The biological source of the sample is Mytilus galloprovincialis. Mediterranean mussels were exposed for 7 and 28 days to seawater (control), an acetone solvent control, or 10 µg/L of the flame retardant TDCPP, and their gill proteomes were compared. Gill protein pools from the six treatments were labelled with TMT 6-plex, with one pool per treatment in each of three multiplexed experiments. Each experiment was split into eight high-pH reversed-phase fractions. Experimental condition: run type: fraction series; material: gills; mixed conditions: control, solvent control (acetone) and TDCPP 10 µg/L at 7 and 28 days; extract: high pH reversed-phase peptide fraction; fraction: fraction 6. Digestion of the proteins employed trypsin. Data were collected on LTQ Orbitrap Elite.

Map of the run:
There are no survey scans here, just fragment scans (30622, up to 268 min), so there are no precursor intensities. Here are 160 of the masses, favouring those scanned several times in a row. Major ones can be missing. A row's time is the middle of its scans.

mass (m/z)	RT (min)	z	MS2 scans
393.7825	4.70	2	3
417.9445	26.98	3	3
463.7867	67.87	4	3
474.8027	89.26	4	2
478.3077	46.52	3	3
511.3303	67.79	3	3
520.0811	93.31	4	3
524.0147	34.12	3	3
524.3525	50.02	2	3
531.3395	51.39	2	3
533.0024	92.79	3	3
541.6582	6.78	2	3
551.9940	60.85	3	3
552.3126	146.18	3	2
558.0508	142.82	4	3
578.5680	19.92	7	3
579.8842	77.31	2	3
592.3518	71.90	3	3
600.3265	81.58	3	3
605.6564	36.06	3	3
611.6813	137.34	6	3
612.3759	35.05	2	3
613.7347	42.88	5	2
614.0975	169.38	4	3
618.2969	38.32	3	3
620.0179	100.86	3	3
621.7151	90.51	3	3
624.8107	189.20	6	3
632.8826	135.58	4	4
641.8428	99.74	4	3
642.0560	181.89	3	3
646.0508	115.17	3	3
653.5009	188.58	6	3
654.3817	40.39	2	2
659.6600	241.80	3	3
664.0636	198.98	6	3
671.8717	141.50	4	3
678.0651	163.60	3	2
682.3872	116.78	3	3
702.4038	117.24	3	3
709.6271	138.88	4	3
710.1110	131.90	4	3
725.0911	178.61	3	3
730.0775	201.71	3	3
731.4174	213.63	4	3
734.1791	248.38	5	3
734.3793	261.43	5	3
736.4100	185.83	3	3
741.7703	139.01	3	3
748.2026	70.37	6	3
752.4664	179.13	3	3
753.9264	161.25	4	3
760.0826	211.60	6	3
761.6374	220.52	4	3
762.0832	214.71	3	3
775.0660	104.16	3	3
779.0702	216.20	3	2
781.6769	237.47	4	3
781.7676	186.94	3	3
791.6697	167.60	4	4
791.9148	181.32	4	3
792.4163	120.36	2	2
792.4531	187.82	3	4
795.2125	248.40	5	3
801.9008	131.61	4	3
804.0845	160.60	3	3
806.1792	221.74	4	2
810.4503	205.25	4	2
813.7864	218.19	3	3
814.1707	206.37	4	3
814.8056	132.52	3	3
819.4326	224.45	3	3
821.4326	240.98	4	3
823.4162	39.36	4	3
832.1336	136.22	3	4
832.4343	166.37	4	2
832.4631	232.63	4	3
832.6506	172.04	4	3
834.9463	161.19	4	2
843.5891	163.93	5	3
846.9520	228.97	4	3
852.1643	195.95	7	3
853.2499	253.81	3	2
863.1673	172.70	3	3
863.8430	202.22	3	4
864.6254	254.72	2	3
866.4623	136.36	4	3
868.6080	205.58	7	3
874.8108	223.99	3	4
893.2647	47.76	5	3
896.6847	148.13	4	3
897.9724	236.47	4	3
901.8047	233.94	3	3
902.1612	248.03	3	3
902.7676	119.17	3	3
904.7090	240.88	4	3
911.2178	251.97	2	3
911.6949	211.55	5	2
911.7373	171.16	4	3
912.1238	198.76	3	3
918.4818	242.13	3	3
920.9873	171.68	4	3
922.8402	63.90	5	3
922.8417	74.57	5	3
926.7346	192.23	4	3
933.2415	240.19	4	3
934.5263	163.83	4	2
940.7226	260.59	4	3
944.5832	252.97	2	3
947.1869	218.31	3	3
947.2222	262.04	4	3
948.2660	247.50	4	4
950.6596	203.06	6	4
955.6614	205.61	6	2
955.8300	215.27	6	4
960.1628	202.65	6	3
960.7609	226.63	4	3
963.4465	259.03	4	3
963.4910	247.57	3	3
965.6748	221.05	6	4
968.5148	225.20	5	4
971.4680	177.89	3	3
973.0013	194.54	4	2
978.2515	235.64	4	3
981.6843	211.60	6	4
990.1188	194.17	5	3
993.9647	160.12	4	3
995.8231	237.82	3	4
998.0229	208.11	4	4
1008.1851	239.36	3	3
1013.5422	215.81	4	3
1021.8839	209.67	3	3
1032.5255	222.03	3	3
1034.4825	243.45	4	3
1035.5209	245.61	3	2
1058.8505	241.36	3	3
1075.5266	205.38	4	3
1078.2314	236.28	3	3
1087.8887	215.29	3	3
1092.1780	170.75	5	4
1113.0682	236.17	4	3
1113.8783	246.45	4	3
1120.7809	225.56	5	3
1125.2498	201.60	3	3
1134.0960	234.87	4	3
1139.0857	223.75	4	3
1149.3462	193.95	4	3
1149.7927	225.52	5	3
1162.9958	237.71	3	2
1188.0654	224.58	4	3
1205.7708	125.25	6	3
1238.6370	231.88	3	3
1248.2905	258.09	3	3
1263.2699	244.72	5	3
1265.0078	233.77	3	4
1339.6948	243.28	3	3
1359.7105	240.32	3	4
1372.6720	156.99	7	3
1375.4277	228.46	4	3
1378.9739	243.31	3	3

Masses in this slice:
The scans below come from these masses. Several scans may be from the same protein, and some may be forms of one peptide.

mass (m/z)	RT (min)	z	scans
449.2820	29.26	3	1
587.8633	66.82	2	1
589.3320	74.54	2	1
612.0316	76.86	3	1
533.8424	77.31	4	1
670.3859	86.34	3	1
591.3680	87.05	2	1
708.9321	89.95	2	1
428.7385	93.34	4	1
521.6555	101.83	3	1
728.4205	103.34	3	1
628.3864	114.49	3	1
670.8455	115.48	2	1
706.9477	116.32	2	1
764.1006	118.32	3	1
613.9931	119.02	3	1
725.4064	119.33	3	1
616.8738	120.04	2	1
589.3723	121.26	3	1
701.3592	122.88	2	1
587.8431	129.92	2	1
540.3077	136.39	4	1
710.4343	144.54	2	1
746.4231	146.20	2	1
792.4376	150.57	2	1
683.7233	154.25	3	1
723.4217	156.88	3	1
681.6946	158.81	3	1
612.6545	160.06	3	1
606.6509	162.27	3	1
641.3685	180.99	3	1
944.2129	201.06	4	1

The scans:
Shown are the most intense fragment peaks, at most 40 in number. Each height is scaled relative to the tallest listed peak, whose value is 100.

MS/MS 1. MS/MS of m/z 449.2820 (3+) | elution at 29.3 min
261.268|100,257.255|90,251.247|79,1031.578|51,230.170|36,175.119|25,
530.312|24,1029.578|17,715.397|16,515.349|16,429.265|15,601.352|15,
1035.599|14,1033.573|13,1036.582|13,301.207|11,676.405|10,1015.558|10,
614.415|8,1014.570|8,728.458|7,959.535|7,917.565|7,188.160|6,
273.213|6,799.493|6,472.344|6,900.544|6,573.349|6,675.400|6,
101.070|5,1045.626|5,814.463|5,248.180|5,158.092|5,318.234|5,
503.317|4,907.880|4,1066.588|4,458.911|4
Peak labels:
y1: 175.119
y6: 917.565
y7: 1045.626
b1: 301.207
b2: 429.265
b3: 530.312
b4: 601.352
b5: 715.397
b6: 814.463
y1-17: 158.092
y2-17: 515.349
y3-17: 614.415
y4-17: 728.458
y5-17: 799.493
y6-17: 900.544
a1: 273.213
imm Q: 101.070
whole tag: 230.170
Candidate peptides:
  [TMT6plex]-AQTANVK[TMT6plex]R (99%)

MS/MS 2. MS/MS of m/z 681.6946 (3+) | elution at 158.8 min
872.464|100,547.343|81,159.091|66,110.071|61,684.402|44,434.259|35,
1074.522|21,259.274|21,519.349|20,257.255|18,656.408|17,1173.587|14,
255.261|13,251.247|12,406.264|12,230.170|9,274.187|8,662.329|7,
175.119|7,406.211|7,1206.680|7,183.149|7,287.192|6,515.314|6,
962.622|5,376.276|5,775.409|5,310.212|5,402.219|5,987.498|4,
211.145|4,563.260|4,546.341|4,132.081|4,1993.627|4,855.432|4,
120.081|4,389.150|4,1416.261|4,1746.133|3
Peak labels:
y1: 175.119
y2: 274.187
y4: 563.260
y5: 662.329
y6: 775.409
y7: 872.464
y8: 987.498
y9: 1074.522
y10: 1173.587
b1: 287.192
b2: 434.259
b3: 547.343
b4: 684.402
y7-17: 855.432
a2: 406.264
a3: 519.349
a4: 656.408
internal PI-28: 183.149
internal PI: 211.145
internal PIV: 310.212
internal VC[Carbamidomethyl]E: 389.150
imm H: 110.071
imm F: 120.081
imm W: 159.091
whole tag: 230.170
Candidate peptides:
  [TMT6plex]-GFIHWVSDPIVC[Carbamidomethyl]EVR (99%)

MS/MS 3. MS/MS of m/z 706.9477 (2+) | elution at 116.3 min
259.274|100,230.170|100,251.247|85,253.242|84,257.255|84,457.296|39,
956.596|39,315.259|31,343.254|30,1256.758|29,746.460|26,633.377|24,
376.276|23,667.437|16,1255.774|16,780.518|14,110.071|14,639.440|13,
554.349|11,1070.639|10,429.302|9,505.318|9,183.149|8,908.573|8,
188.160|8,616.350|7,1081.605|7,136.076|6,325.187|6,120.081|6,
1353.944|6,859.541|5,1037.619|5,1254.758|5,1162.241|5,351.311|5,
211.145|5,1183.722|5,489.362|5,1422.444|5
Peak labels:
y1: 376.276
y2: 505.318
y3: 633.377
y4: 746.460
y5: 859.541
y6: 956.596
y7: 1070.639
b1: 343.254
b2: 457.296
b3: 554.349
b4: 667.437
b5: 780.518
b6: 908.573
b7: 1037.619
y3-17: 616.350
a1: 315.259
a2: 429.302
a4: 639.440
internal NPI: 325.187
whole tag: 230.170
Candidate peptides:
  [TMT6plex]-LNPIIQEK[TMT6plex] (99%)

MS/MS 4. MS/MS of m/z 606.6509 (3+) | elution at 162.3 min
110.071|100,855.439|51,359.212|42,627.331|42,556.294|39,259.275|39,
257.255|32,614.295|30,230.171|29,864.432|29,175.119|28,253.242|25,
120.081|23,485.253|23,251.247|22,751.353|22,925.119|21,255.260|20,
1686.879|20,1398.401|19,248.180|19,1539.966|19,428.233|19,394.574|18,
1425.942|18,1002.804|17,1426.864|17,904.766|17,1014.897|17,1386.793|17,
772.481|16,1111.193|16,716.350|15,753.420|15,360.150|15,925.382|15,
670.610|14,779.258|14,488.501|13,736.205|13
Peak labels:
y1: 175.119
y3: 485.253
y4: 614.295
y5: 751.353
y6: 864.432
b1: 359.212
b2: 428.233
b3: 556.294
b4: 627.331
b6: 855.439
imm H: 110.071
imm F: 120.081
whole tag: 230.171
Candidate peptides:
  [TMT6plex]-ES[Dehydrated]QALDVLHEYFR (90%)

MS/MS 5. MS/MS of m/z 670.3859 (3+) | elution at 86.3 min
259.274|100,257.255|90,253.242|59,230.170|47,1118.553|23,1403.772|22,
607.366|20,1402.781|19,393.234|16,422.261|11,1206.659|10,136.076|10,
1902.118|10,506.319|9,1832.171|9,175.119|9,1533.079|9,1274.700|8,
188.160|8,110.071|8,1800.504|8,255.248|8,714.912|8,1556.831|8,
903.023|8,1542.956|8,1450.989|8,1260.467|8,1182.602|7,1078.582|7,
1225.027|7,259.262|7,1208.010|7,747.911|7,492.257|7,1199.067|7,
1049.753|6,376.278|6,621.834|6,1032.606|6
Peak labels:
y1: 175.119
y7: 1032.606
y9: 1206.659
y11: 1402.781
b1: 393.234
b2: 506.319
b3: 607.366
imm Y: 136.076
whole tag: 230.170
Candidate peptides:
  [TMT6plex]-YITPVSSVQSGEK[TMT6plex]R (90%)

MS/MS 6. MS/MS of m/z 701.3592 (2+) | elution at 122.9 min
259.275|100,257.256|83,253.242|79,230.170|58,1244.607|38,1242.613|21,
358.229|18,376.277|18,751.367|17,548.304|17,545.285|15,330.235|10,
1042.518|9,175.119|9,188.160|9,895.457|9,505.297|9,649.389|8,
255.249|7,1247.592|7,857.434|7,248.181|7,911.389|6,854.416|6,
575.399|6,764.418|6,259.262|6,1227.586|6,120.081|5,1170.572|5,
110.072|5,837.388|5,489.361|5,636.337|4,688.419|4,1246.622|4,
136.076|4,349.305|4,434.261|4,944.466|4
Peak labels:
y1: 175.119
y4: 545.285
y7: 854.416
b2: 434.261
b3: 548.304
b6: 857.434
b7: 944.466
y7-17: 837.388
imm F: 120.081
whole tag: 230.170
Candidate peptides:
  [TMT6plex]-GFNPPDSPWR (90%)

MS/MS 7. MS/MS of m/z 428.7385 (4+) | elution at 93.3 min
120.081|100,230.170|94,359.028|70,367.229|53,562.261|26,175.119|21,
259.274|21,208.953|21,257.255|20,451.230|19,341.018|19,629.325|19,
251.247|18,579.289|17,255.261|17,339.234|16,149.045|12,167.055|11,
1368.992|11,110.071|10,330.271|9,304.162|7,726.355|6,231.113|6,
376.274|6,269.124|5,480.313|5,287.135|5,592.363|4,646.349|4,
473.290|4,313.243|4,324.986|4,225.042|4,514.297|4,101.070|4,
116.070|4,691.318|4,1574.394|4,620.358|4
Peak labels:
y1: 175.119
y2: 304.162
y3: 451.230
y4: 579.289
y5: 726.355
b1: 367.229
b2: 514.297
b3: 629.325
y2-17: 287.135
y4-17: 562.261
a1: 339.234
internal DK[TMT6plex]: 473.290
internal FDK[TMT6plex]: 620.358
imm Q: 101.070
imm H: 110.071
imm F: 120.081
whole tag: 230.170
Candidate peptides:
  [TMT6plex]-HFDK[TMT6plex]FQFER (99%)

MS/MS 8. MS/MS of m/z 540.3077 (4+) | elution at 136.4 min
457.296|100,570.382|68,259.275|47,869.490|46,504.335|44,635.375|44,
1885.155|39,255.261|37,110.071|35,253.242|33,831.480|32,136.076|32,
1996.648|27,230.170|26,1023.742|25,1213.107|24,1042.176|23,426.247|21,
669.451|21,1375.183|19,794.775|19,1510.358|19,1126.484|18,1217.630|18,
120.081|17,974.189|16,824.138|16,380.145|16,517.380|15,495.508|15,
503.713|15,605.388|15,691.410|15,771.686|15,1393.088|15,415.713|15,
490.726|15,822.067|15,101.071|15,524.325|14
Peak labels:
y3: 504.335
y4: 635.375
y6: 869.490
b2: 457.296
b3: 570.382
b4: 669.451
internal YTD: 380.145
imm Q: 101.071
imm H: 110.071
imm Y: 136.076
whole tag: 230.170
Candidate peptides:
  [TMT6plex]-VQIVYTDLQPHMAGK[TMT6plex] (90%)

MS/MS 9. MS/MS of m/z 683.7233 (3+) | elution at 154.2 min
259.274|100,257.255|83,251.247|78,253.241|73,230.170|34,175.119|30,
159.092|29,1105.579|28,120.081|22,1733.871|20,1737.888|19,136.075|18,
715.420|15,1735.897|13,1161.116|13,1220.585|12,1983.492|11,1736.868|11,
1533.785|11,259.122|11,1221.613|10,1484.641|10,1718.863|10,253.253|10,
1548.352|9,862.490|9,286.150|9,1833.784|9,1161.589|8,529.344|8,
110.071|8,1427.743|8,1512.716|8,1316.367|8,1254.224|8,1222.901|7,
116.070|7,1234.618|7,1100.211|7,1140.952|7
Peak labels:
y1: 175.119
y4: 529.344
y5: 715.420
y6: 862.490
y8: 1105.579
y2-17: 286.150
imm F: 120.081
imm W: 159.092
whole tag: 230.170
Candidate peptides:
  [TMT6plex]-EK[TMT6plex]LDNEFWLLQR (99%)

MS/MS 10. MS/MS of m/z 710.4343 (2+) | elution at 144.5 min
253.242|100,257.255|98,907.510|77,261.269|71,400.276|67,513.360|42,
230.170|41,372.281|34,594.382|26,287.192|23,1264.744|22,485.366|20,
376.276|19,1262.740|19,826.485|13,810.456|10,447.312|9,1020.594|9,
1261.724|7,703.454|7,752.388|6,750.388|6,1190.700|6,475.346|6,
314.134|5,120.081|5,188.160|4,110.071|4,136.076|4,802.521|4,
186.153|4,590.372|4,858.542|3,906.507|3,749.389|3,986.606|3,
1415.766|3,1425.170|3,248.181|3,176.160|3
Peak labels:
y1: 376.276
y2: 447.312
y3: 594.382
y5: 810.456
y6: 907.510
y7: 1020.594
b1: 287.192
b2: 400.276
b3: 513.360
b6: 826.485
a2: 372.281
a3: 485.366
internal PTD: 314.134
imm F: 120.081
whole tag: 230.170
Candidate peptides:
  [TMT6plex]-GLIPTDFAK[TMT6plex] (99%)

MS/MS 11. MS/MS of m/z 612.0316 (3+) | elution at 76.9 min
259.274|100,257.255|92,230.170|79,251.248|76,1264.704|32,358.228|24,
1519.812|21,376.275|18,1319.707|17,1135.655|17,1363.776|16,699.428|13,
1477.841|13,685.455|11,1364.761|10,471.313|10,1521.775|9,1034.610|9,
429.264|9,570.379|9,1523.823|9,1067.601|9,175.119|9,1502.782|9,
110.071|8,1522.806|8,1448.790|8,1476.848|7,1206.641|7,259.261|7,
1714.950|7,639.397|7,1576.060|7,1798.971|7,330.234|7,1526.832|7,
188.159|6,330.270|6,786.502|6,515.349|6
Peak labels:
y1: 376.275
y8: 1034.610
y9: 1135.655
y10: 1264.704
y11: 1363.776
y12: 1476.848
b1: 358.228
b2: 471.313
b3: 570.379
b4: 699.428
y2-17: 515.349
y4-17: 685.455
y5-17: 786.502
a1: 330.234
whole tag: 230.170
y12 isotope: 1477.841
Candidate peptides:
  [TMT6plex]-QIVETSGSTGLRK[TMT6plex] (99%)

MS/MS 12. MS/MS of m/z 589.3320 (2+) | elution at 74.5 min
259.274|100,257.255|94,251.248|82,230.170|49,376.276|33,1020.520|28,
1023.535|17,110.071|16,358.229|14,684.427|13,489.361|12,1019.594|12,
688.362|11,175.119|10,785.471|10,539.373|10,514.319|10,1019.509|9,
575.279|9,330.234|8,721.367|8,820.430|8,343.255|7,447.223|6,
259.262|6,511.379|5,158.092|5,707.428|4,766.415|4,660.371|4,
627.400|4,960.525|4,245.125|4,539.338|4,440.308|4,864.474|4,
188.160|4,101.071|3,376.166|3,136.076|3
Peak labels:
y1: 175.119
y7: 721.367
y8: 820.430
b1: 358.229
b3: 514.319
b4: 627.400
b5: 684.427
b6: 785.471
y1-17: 158.092
y2-17: 245.125
y3-17: 376.166
a1: 330.234
imm Q: 101.071
whole tag: 230.170
Candidate peptides:
  [TMT6plex]-QVGIGTMSR (99%)

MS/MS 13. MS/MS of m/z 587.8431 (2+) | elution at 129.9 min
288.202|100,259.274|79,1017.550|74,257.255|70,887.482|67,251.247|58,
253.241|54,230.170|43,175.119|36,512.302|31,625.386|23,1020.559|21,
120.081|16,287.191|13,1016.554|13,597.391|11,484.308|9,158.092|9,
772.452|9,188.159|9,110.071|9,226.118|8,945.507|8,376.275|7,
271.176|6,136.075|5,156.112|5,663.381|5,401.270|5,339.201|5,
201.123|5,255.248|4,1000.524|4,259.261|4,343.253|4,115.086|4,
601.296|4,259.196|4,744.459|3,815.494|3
Peak labels:
y1: 175.119
y2: 288.202
y5: 663.381
b1: 287.191
b3: 512.302
b4: 625.386
b5: 772.452
b6: 887.482
y1-17: 158.092
y2-17: 271.176
a1: 259.196
a3: 484.308
a4: 597.391
a5: 744.459
internal PQL: 339.201
internal PQLFD: 601.296
imm F: 120.081
whole tag: 230.170
Candidate peptides:
  [TMT6plex]-GPQLFDLR (99%)

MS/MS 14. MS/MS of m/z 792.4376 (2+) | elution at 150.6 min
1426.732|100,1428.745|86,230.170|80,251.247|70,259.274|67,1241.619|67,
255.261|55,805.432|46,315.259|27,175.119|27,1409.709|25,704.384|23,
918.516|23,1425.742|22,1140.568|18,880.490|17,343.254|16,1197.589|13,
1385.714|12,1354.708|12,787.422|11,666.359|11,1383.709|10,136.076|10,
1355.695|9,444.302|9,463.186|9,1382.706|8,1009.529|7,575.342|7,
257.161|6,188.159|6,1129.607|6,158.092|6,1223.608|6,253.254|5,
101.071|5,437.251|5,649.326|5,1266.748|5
Peak labels:
y1: 175.119
y3: 437.251
y5: 666.359
y7: 880.490
y8: 1009.529
y9: 1140.568
y10: 1241.619
b1: 343.254
b2: 444.302
b3: 575.342
b4: 704.384
b5: 805.432
b6: 918.516
y1-17: 158.092
y2-17: 257.161
y5-17: 649.326
y10-18: 1223.608
b5-18: 787.422
b8-18: 1129.607
a1: 315.259
internal TMET: 463.186
imm Q: 101.071
imm Y: 136.076
whole tag: 230.170
Candidate peptides:
  [TMT6plex]-ITMETIQTYVR (99%)

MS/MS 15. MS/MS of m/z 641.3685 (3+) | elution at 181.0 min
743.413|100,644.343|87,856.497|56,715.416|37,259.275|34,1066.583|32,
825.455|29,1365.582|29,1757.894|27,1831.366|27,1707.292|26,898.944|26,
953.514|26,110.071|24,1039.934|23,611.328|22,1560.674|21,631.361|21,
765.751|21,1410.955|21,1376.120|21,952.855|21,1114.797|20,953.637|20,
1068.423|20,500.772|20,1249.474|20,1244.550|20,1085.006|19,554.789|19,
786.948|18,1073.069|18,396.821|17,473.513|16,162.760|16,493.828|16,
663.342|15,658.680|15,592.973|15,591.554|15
Peak labels:
y5: 611.328
y7: 825.455
y8: 953.514
b4: 644.343
b5: 743.413
b6: 856.497
y11-17^2: 631.361
a5: 715.416
imm H: 110.071
Candidate peptides:
  [TMT6plex]-EVEGVILQTLEGHLR (90%)

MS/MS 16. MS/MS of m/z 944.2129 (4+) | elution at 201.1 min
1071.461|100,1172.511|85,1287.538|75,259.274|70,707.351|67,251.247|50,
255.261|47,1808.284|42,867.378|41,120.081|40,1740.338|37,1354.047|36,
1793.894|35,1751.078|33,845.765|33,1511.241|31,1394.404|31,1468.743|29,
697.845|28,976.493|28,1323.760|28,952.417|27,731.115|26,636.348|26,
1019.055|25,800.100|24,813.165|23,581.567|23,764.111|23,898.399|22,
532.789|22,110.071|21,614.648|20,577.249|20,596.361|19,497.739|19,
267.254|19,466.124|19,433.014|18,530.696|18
Peak labels:
y6: 707.351
y7: 867.378
y9: 1071.461
y10: 1172.511
y11: 1287.538
b6: 976.493
b10: 1468.743
b13-17^2: 1019.055
b26-18^2: 1740.338
internal DYK[TMT6plex]: 636.348
imm F: 120.081
Candidate peptides:
  [TMT6plex]-RVDFDNITDYK[TMT6plex]EVFDGIDTGFC[Carbamidomethyl]C[Carbamidomethyl]LGTTR via the M+1 peak (90%)

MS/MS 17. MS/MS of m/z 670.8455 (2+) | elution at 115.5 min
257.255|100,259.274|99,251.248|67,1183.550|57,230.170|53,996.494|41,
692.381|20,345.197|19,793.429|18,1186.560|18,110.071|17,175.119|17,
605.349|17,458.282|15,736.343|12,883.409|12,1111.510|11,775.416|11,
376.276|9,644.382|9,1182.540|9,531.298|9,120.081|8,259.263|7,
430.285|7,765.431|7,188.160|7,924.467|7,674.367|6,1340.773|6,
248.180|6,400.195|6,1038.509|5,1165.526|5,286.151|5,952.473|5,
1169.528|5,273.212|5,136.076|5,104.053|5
Peak labels:
y1: 175.119
y6: 736.343
y7: 883.409
y8: 996.494
b1: 345.197
b2: 458.282
b3: 605.349
b4: 692.381
b5: 793.429
b6: 924.467
b7: 1038.509
y2-17: 286.151
y3-17: 400.195
b4-18: 674.367
b5-18: 775.416
a2: 430.285
a5: 765.431
imm M: 104.053
imm F: 120.081
whole tag: 230.170
Candidate peptides:
  [TMT6plex]-DLFSTMNQR (99%)

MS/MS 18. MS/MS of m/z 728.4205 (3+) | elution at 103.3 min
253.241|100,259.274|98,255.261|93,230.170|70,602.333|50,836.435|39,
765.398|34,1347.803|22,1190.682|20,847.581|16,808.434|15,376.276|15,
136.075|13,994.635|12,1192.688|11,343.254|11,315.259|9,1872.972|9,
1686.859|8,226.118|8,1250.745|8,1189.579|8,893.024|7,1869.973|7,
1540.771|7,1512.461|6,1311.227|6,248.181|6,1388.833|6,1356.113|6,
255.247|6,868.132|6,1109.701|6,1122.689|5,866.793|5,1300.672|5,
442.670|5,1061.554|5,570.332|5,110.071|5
Peak labels:
y1: 376.276
y3: 847.581
y4: 994.635
y5: 1122.689
y6: 1250.745
y7: 1347.803
b1: 343.254
b4: 602.333
b5: 765.398
b6: 836.435
b8: 1061.554
a1: 315.259
a6: 808.434
imm Y: 136.075
whole tag: 230.170
Candidate peptides:
  [TMT6plex]-ISGDYAPQQFNK[TMT6plex]K[TMT6plex] (99%)

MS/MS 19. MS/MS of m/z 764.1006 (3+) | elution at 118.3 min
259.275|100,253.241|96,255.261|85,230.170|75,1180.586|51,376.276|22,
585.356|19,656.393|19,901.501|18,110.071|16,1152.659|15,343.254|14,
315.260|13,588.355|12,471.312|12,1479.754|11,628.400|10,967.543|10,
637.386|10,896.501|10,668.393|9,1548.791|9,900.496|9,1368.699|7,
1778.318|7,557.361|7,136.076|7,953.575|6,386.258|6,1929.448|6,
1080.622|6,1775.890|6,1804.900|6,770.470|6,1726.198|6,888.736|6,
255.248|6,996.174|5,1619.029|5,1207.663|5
Peak labels:
y1: 376.276
y3: 637.386
y8: 1180.586
b1: 343.254
b2: 471.312
b3: 585.356
b4: 656.393
a1: 315.260
a3: 557.361
a4: 628.400
whole tag: 230.170
Candidate peptides:
  [TMT6plex]-IQNAPK[TMT6plex]PAEDMFNK[TMT6plex] (99%)

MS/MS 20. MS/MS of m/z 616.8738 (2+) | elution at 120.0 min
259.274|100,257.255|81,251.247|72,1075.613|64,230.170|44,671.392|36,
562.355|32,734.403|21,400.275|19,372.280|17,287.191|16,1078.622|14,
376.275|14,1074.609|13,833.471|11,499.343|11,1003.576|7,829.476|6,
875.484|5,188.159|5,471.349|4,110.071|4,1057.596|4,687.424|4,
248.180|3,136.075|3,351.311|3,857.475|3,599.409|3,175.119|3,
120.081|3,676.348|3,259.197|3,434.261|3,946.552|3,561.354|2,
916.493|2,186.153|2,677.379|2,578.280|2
Peak labels:
y1: 376.275
y2: 562.355
y3: 677.379
y4: 734.403
y5: 833.471
y6: 946.552
b1: 287.191
b2: 400.275
b3: 499.343
b5: 671.392
b6: 857.475
a1: 259.197
a2: 372.280
a3: 471.349
a6: 829.476
whole tag: 230.170
Candidate peptides:
  [TMT6plex]-GIVGDWK[TMT6plex] (99%)

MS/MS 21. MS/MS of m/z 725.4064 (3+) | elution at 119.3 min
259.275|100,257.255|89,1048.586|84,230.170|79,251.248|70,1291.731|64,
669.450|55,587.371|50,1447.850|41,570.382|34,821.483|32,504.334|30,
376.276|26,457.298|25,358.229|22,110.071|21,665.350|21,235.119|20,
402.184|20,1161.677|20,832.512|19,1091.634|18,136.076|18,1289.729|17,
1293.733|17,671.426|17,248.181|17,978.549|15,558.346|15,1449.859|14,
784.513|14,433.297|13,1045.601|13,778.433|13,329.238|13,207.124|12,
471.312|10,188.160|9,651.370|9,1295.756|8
Against scan 8, this peptide measures about 16.00 Da heavier. Shared peaks include scan 8's b2, b3, b4 and y3. Shifted by that mass: that scan's y4 to 651.370.
Peak labels:
y1: 376.276
y2: 433.297
y3: 504.334
y4: 651.370
b1: 329.238
b2: 457.298
b3: 570.382
b4: 669.450
b5: 832.512
b7: 1048.586
b8: 1161.677
b9: 1289.729
y4-64: 587.371
y6-64: 821.483
imm H: 110.071
imm Y: 136.076
whole tag: 230.170
Candidate peptides:
  [TMT6plex]-VQIVYTDLQPHM[Oxidation]AGK[TMT6plex] (99%)

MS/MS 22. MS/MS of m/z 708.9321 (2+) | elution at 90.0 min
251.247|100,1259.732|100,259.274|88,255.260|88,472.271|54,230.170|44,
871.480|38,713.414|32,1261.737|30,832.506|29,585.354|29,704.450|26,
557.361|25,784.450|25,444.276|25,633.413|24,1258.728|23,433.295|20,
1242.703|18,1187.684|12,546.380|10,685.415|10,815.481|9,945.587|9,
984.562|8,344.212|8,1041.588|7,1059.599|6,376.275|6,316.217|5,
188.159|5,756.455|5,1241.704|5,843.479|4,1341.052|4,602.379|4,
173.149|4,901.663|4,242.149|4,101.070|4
Peak labels:
y1: 376.275
y2: 433.295
y3: 546.380
y4: 633.413
y5: 704.450
y6: 832.506
y7: 945.587
b2: 344.212
b3: 472.271
b4: 585.354
b5: 713.414
b6: 784.450
b7: 871.480
b8: 984.562
b9: 1041.588
y6-17: 815.481
a2: 316.217
a3: 444.276
a4: 557.361
a5: 685.415
a6: 756.455
imm Q: 101.070
whole tag: 230.170
Candidate peptides:
  [TMT6plex]-GGQIQASLGK[TMT6plex] (99%)

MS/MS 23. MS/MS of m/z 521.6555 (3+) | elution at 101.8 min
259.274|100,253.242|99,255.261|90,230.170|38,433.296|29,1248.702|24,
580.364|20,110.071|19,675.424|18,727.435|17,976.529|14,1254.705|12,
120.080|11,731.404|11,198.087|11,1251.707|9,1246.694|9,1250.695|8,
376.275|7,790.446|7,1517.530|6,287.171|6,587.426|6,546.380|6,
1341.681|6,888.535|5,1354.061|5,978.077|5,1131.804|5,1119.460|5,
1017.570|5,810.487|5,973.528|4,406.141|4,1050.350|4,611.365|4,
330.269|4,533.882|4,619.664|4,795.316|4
Peak labels:
y1: 376.275
y2: 433.296
y3: 546.380
y4: 675.424
y5: 790.446
y6: 976.529
b1: 587.426
b3: 888.535
b4: 1017.570
whole tag: 230.170
Candidate peptides:
  [TMT6plex]-K[TMT6plex]WDELGK[TMT6plex] (90%)

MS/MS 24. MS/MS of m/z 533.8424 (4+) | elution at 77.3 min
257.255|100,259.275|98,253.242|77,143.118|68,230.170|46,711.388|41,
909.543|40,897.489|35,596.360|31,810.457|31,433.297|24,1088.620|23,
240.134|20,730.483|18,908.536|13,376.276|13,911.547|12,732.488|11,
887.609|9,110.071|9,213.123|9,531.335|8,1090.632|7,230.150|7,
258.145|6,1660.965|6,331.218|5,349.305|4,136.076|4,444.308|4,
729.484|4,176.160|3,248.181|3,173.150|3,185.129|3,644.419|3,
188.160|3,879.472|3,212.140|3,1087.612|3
Peak labels:
y1: 376.276
y4: 887.609
y4^2: 444.308
b1: 331.218
b3: 531.335
b4: 644.419
whole tag: 230.170
Candidate peptides:
  [TMT6plex]-TVTLK[TMT6plex]EDPGK[TMT6plex]K[TMT6plex] (90%)

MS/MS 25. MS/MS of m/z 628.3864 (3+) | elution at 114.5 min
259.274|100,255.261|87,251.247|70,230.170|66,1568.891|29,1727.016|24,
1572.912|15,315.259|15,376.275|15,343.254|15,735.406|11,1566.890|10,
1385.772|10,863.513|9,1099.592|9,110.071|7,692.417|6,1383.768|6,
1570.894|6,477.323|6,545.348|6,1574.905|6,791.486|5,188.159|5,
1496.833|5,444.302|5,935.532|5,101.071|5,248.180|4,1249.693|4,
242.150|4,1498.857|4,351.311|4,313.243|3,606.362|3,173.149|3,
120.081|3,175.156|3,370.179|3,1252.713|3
Peak labels:
y1: 376.275
y2: 477.323
y3: 606.362
y4: 735.406
b1: 343.254
b2: 444.302
b3: 545.348
b4: 692.417
b5: 791.486
a1: 315.259
imm F: 120.081
whole tag: 230.170
Candidate peptides:
  [TMT6plex]-ITTFVK[TMT6plex]EETK[TMT6plex] (99%)

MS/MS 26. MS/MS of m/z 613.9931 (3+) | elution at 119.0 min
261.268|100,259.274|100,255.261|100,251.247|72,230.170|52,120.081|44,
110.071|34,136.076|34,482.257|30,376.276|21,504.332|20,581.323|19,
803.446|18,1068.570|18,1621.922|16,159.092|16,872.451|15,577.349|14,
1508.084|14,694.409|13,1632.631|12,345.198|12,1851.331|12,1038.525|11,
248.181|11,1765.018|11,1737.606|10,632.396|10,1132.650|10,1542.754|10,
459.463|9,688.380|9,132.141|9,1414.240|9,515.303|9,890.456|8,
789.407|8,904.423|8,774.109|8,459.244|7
Peak labels:
y1: 376.276
y4: 577.349
y6: 803.446
b5: 789.407
b6: 890.456
y5-18: 688.380
b6-18: 872.451
imm F: 120.081
imm W: 159.092
whole tag: 230.170
Candidate peptides:
  [TMT6plex]-SQWSATFPESGGK[TMT6plex] (90%)

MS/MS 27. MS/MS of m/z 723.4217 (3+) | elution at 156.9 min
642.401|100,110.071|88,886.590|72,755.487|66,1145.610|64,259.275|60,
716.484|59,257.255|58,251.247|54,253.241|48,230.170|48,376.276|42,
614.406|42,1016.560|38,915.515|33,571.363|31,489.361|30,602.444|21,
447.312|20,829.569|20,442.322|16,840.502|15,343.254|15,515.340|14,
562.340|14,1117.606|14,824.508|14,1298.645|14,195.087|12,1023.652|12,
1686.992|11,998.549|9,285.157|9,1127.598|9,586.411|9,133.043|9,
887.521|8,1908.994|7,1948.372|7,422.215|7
Peak labels:
y1: 376.276
y2: 489.361
y3: 602.444
y4: 716.484
y5: 829.569
y6: 886.590
y7: 1023.652
b1: 343.254
b2: 442.322
b3: 571.363
b4: 642.401
b5: 755.487
b6: 915.515
b7: 1016.560
b8: 1145.610
b7-18: 998.549
b8-18: 1127.598
a4: 614.406
a6: 887.521
a8: 1117.606
internal HG: 195.087
internal GIN: 285.157
internal HGIN: 422.215
imm H: 110.071
imm C(cam): 133.043
whole tag: 230.170
Candidate peptides:
  [TMT6plex]-LVEALC[Carbamidomethyl]TEHGINLLK[TMT6plex] (99%)

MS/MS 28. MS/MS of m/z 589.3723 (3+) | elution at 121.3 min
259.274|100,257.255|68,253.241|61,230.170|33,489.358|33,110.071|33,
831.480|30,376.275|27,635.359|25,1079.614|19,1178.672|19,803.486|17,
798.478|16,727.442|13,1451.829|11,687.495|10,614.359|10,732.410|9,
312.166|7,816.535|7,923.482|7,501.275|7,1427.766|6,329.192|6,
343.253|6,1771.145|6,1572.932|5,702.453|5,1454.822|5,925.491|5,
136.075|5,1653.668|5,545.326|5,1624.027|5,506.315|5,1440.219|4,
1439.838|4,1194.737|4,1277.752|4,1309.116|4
Peak labels:
y1: 376.275
y2: 489.358
y4: 687.495
y5: 816.535
b2: 702.453
b5: 1079.614
b6: 1178.672
b7: 1277.752
whole tag: 230.170
Candidate peptides:
  [TMT6plex]-K[TMT6plex]DTFEVVIK[TMT6plex] (99%)
Probably mixed in: [TMT6plex]-LYEPVHAIIATPGR/3 at m/z 589.34, with y3 329.192, y5 501.275, b2 506.315, y6 614.359, b3 635.359, y7 727.442, b4 732.410, y8 798.478, b5 831.480

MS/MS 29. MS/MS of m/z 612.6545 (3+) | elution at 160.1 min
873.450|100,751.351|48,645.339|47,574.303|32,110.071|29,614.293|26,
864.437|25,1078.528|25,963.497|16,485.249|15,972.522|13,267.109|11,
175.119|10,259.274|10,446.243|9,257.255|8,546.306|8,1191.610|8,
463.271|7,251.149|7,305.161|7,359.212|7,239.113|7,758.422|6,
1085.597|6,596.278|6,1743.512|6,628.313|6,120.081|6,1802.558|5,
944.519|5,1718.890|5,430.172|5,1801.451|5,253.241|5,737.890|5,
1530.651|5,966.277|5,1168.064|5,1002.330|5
Against scan 4, the neutral mass is about 18.01 Da heavier. The peaks in common include that scan's b1, y1, y3, y4, y5 and y6. Shifted by that mass: scan 4's b2 to 446.243, b3 to 574.303, b4 to 645.339, b6 to 873.450.
Peak labels:
y1: 175.119
y3: 485.249
y4: 614.293
y5: 751.351
y6: 864.437
y7: 963.497
y8: 1078.528
y9: 1191.610
b1: 359.212
b2: 446.243
b3: 574.303
b4: 645.339
b5: 758.422
b6: 873.450
b7: 972.522
b8: 1085.597
y2-17: 305.161
y4-18: 596.278
b4-17: 628.313
a3: 546.306
a7: 944.519
internal HE-28: 239.113
internal LH: 251.149
internal HE: 267.109
internal HEY: 430.172
imm H: 110.071
imm F: 120.081
Candidate peptides:
  [TMT6plex]-ESQALDVLHEYFR (99%)

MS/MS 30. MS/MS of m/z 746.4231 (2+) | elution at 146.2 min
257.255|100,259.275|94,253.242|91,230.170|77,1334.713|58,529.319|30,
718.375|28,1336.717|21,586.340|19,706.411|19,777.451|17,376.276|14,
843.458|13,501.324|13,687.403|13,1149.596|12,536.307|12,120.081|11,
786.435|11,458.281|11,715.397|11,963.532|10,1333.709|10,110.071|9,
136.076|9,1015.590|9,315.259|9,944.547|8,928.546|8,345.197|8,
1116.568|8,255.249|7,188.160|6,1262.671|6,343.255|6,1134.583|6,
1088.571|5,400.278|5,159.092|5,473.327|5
Peak labels:
y1: 376.276
y2: 536.307
y4: 706.411
y5: 777.451
y6: 963.532
y8: 1149.596
b1: 343.255
b2: 400.278
b3: 529.319
b4: 715.397
b5: 786.435
b6: 843.458
b8: 1116.568
y4-17^2: 345.197
a1: 315.259
a3: 501.324
a4: 687.403
a8: 1088.571
imm W: 159.092
whole tag: 230.170
Candidate peptides:
  [TMT6plex]-LGEWAGLC[Carbamidomethyl]K[TMT6plex] (99%)

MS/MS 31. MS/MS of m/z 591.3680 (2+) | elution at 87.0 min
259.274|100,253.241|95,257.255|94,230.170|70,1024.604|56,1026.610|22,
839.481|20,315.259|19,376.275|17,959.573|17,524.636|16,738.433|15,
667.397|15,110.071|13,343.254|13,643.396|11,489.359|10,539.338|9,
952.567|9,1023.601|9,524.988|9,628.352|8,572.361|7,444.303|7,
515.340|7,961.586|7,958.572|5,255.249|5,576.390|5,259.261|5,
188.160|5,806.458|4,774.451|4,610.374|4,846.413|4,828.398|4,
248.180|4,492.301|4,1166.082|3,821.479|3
Peak labels:
y1: 376.275
y3: 610.374
y4: 667.397
y5: 738.433
y6: 839.481
b1: 343.254
b2: 444.303
b3: 515.340
b4: 572.361
b6: 806.458
y6-18: 821.479
a1: 315.259
whole tag: 230.170
Candidate peptides:
  [TMT6plex]-ITAGYAK[TMT6plex] (80%)
  [TMT6plex]-ITAGAYK[TMT6plex] (20%)

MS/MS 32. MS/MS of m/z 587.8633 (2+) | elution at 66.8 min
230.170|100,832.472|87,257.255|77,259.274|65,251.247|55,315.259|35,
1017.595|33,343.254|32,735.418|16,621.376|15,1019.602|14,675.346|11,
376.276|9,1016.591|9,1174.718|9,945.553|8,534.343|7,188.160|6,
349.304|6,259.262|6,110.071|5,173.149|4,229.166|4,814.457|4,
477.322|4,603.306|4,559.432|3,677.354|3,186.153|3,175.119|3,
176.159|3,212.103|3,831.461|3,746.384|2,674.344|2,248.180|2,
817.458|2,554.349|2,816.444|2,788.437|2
Peak labels:
y1: 376.276
y2: 477.322
y3: 534.343
y5: 735.418
y6: 832.472
b1: 343.254
y6-18: 814.457
a1: 315.259
precursor: 1174.718
whole tag: 230.170
Candidate peptides:
  [TMT6plex]-IPSNGTK[TMT6plex] (65%)
  [TMT6plex]-IPNSGTK[TMT6plex] (10%)

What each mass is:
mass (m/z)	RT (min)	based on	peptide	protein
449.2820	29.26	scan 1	[TMT6plex]-AQTANVK[TMT6plex]R	Flotillin (A0A8B6CV11)
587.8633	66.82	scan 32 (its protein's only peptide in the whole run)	[TMT6plex]-IPSNGTK[TMT6plex] (uncertain)	Protein naked cuticle homolog (A0A8B6BX85), if the peptide is right (rests on one peptide)
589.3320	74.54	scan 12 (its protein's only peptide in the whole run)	[TMT6plex]-QVGIGTMSR	Uncharacterized protein (A0A8B6HFF6) (rests on one peptide)
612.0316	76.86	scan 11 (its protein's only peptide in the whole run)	[TMT6plex]-QIVETSGSTGLRK[TMT6plex]	Phosphoinositide phospholipase C (A0A8B6DQJ6) (rests on one peptide)
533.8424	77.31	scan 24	[TMT6plex]-TVTLK[TMT6plex]EDPGK[TMT6plex]K[TMT6plex]	Probable glutamine--tRNA ligase (A0A8B6FWA8)
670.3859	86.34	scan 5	[TMT6plex]-YITPVSSVQSGEK[TMT6plex]R	Amine oxidase (A0A8B6CEB9)
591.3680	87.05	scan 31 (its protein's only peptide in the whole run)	[TMT6plex]-ITAGYAK[TMT6plex] (uncertain)	SRCR domain-containing protein (A0A8B6CJ68), if the peptide is right (rests on one peptide)
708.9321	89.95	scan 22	[TMT6plex]-GGQIQASLGK[TMT6plex]	Uncharacterized protein (A0A8B6GLU9)
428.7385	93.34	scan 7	[TMT6plex]-HFDK[TMT6plex]FQFER	Probable glutamine--tRNA ligase (A0A8B6FWA8)
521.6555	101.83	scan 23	[TMT6plex]-K[TMT6plex]WDELGK[TMT6plex]	Uncharacterized protein (A0A8B6GLU9)
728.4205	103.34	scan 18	[TMT6plex]-ISGDYAPQQFNK[TMT6plex]K[TMT6plex]	Sperm microtubule inner protein 1 C-terminal domain-containing protein (A0A8B6G6D6)
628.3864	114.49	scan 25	[TMT6plex]-ITTFVK[TMT6plex]EETK[TMT6plex]	D-dopachrome decarboxylase (A0A8B6GY60)
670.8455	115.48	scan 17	[TMT6plex]-DLFSTMNQR	Amine oxidase (A0A8B6CEB9)
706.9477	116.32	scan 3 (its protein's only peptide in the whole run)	[TMT6plex]-LNPIIQEK[TMT6plex]	UNC-45/Cro1/She4 central domain-containing protein (A0A8B6ECI2) (rests on one peptide)
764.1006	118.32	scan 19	[TMT6plex]-IQNAPK[TMT6plex]PAEDMFNK[TMT6plex]	Sperm microtubule inner protein 1 C-terminal domain-containing protein (A0A8B6G6D6)
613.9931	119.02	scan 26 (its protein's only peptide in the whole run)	[TMT6plex]-SQWSATFPESGGK[TMT6plex]	F-actin-capping protein subunit alpha (A0A8B6DYJ0) (rests on one peptide)
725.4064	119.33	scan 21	[TMT6plex]-VQIVYTDLQPHM[Oxidation]AGK[TMT6plex]	D-dopachrome decarboxylase (A0A8B6GY60)
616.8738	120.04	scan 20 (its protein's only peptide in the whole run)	[TMT6plex]-GIVGDWK[TMT6plex]	Sulfotransferase domain-containing protein (A0A8B6GB56) (rests on one peptide)
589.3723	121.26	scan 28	[TMT6plex]-K[TMT6plex]DTFEVVIK[TMT6plex]	Galectin 1 (A0A0C5Q4E5)
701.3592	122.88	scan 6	[TMT6plex]-GFNPPDSPWR	Probable glutamine--tRNA ligase (A0A8B6FWA8)
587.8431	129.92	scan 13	[TMT6plex]-GPQLFDLR	Amine oxidase (A0A8B6CEB9)
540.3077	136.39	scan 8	[TMT6plex]-VQIVYTDLQPHMAGK[TMT6plex]	D-dopachrome decarboxylase (A0A8B6GY60)
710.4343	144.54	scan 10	[TMT6plex]-GLIPTDFAK[TMT6plex]	D-dopachrome decarboxylase (A0A8B6GY60)
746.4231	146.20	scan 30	[TMT6plex]-LGEWAGLC[Carbamidomethyl]K[TMT6plex]	40S ribosomal protein S12 (A0A8B6D961)
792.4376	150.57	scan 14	[TMT6plex]-ITMETIQTYVR	Uncharacterized protein (A0A8B6GLU9)
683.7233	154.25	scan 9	[TMT6plex]-EK[TMT6plex]LDNEFWLLQR	Transmembrane protein 143 (A0A8B6FQ82)
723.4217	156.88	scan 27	[TMT6plex]-LVEALC[Carbamidomethyl]TEHGINLLK[TMT6plex]	40S ribosomal protein S12 (A0A8B6D961)
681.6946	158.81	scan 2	[TMT6plex]-GFIHWVSDPIVC[Carbamidomethyl]EVR	Probable glutamine--tRNA ligase (A0A8B6FWA8)
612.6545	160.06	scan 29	[TMT6plex]-ESQALDVLHEYFR	40S ribosomal protein S12 (A0A8B6D961)
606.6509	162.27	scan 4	[TMT6plex]-ES[Dehydrated]QALDVLHEYFR	40S ribosomal protein S12 (A0A8B6D961)
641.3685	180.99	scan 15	[TMT6plex]-EVEGVILQTLEGHLR	a variant or close relative of Flotillin (A0A8B6CV11)
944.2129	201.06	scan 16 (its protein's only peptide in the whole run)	[TMT6plex]-RVDFDNITDYK[TMT6plex]EVFDGIDTGFC[Carbamidomethyl]C[Carbamidomethyl]LGTTR via the M+1 peak	Protein HTATIP2 (A0A8B6GB52) (rests on one peptide)

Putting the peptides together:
- Scans 1 and 15: 2 peptides of Flotillin (MGAL_10B055719, A0A8B6CV11) or of its close relatives.
- Scans 2, 6, 7 and 24: 4 peptides of Probable glutamine--tRNA ligase (MGAL_10B092239B, A0A8B6FWA8). These scans cover residues 383-392, 752-766, 813-821 and 841-851 of its 851 residues.
- Scans 4, 27, 29 and 30: 3 peptides of 40S ribosomal protein S12 (MGAL_10B089886, A0A8B6D961). These scans cover residues 70-84, 91-99 and 123-135 of its 138 residues.
- Scans 5, 13 and 17: 3 peptides of Amine oxidase (MGAL_10B022250, A0A8B6CEB9). These scans cover residues 223-236, 308-316 and 361-368 of its 800 residues.
- Scans 8, 10, 21 and 25: 3 peptides of D-dopachrome decarboxylase (MGAL_10B089457, A0A8B6GY60). These scans cover residues 13-21, 80-89 and 95-109 of its 111 residues.
- Scans 14, 22 and 23: 3 peptides of Uncharacterized protein (MGAL_10B066915, A0A8B6GLU9). These scans cover residues 6-16, 75-84 and 204-210 of its 369 residues.
- Scans 18 and 19: 2 peptides of Sperm microtubule inner protein 1 C-terminal domain-containing protein (MGAL_10B024071, A0A8B6G6D6). These scans cover residues 54-80 of its 193 residues.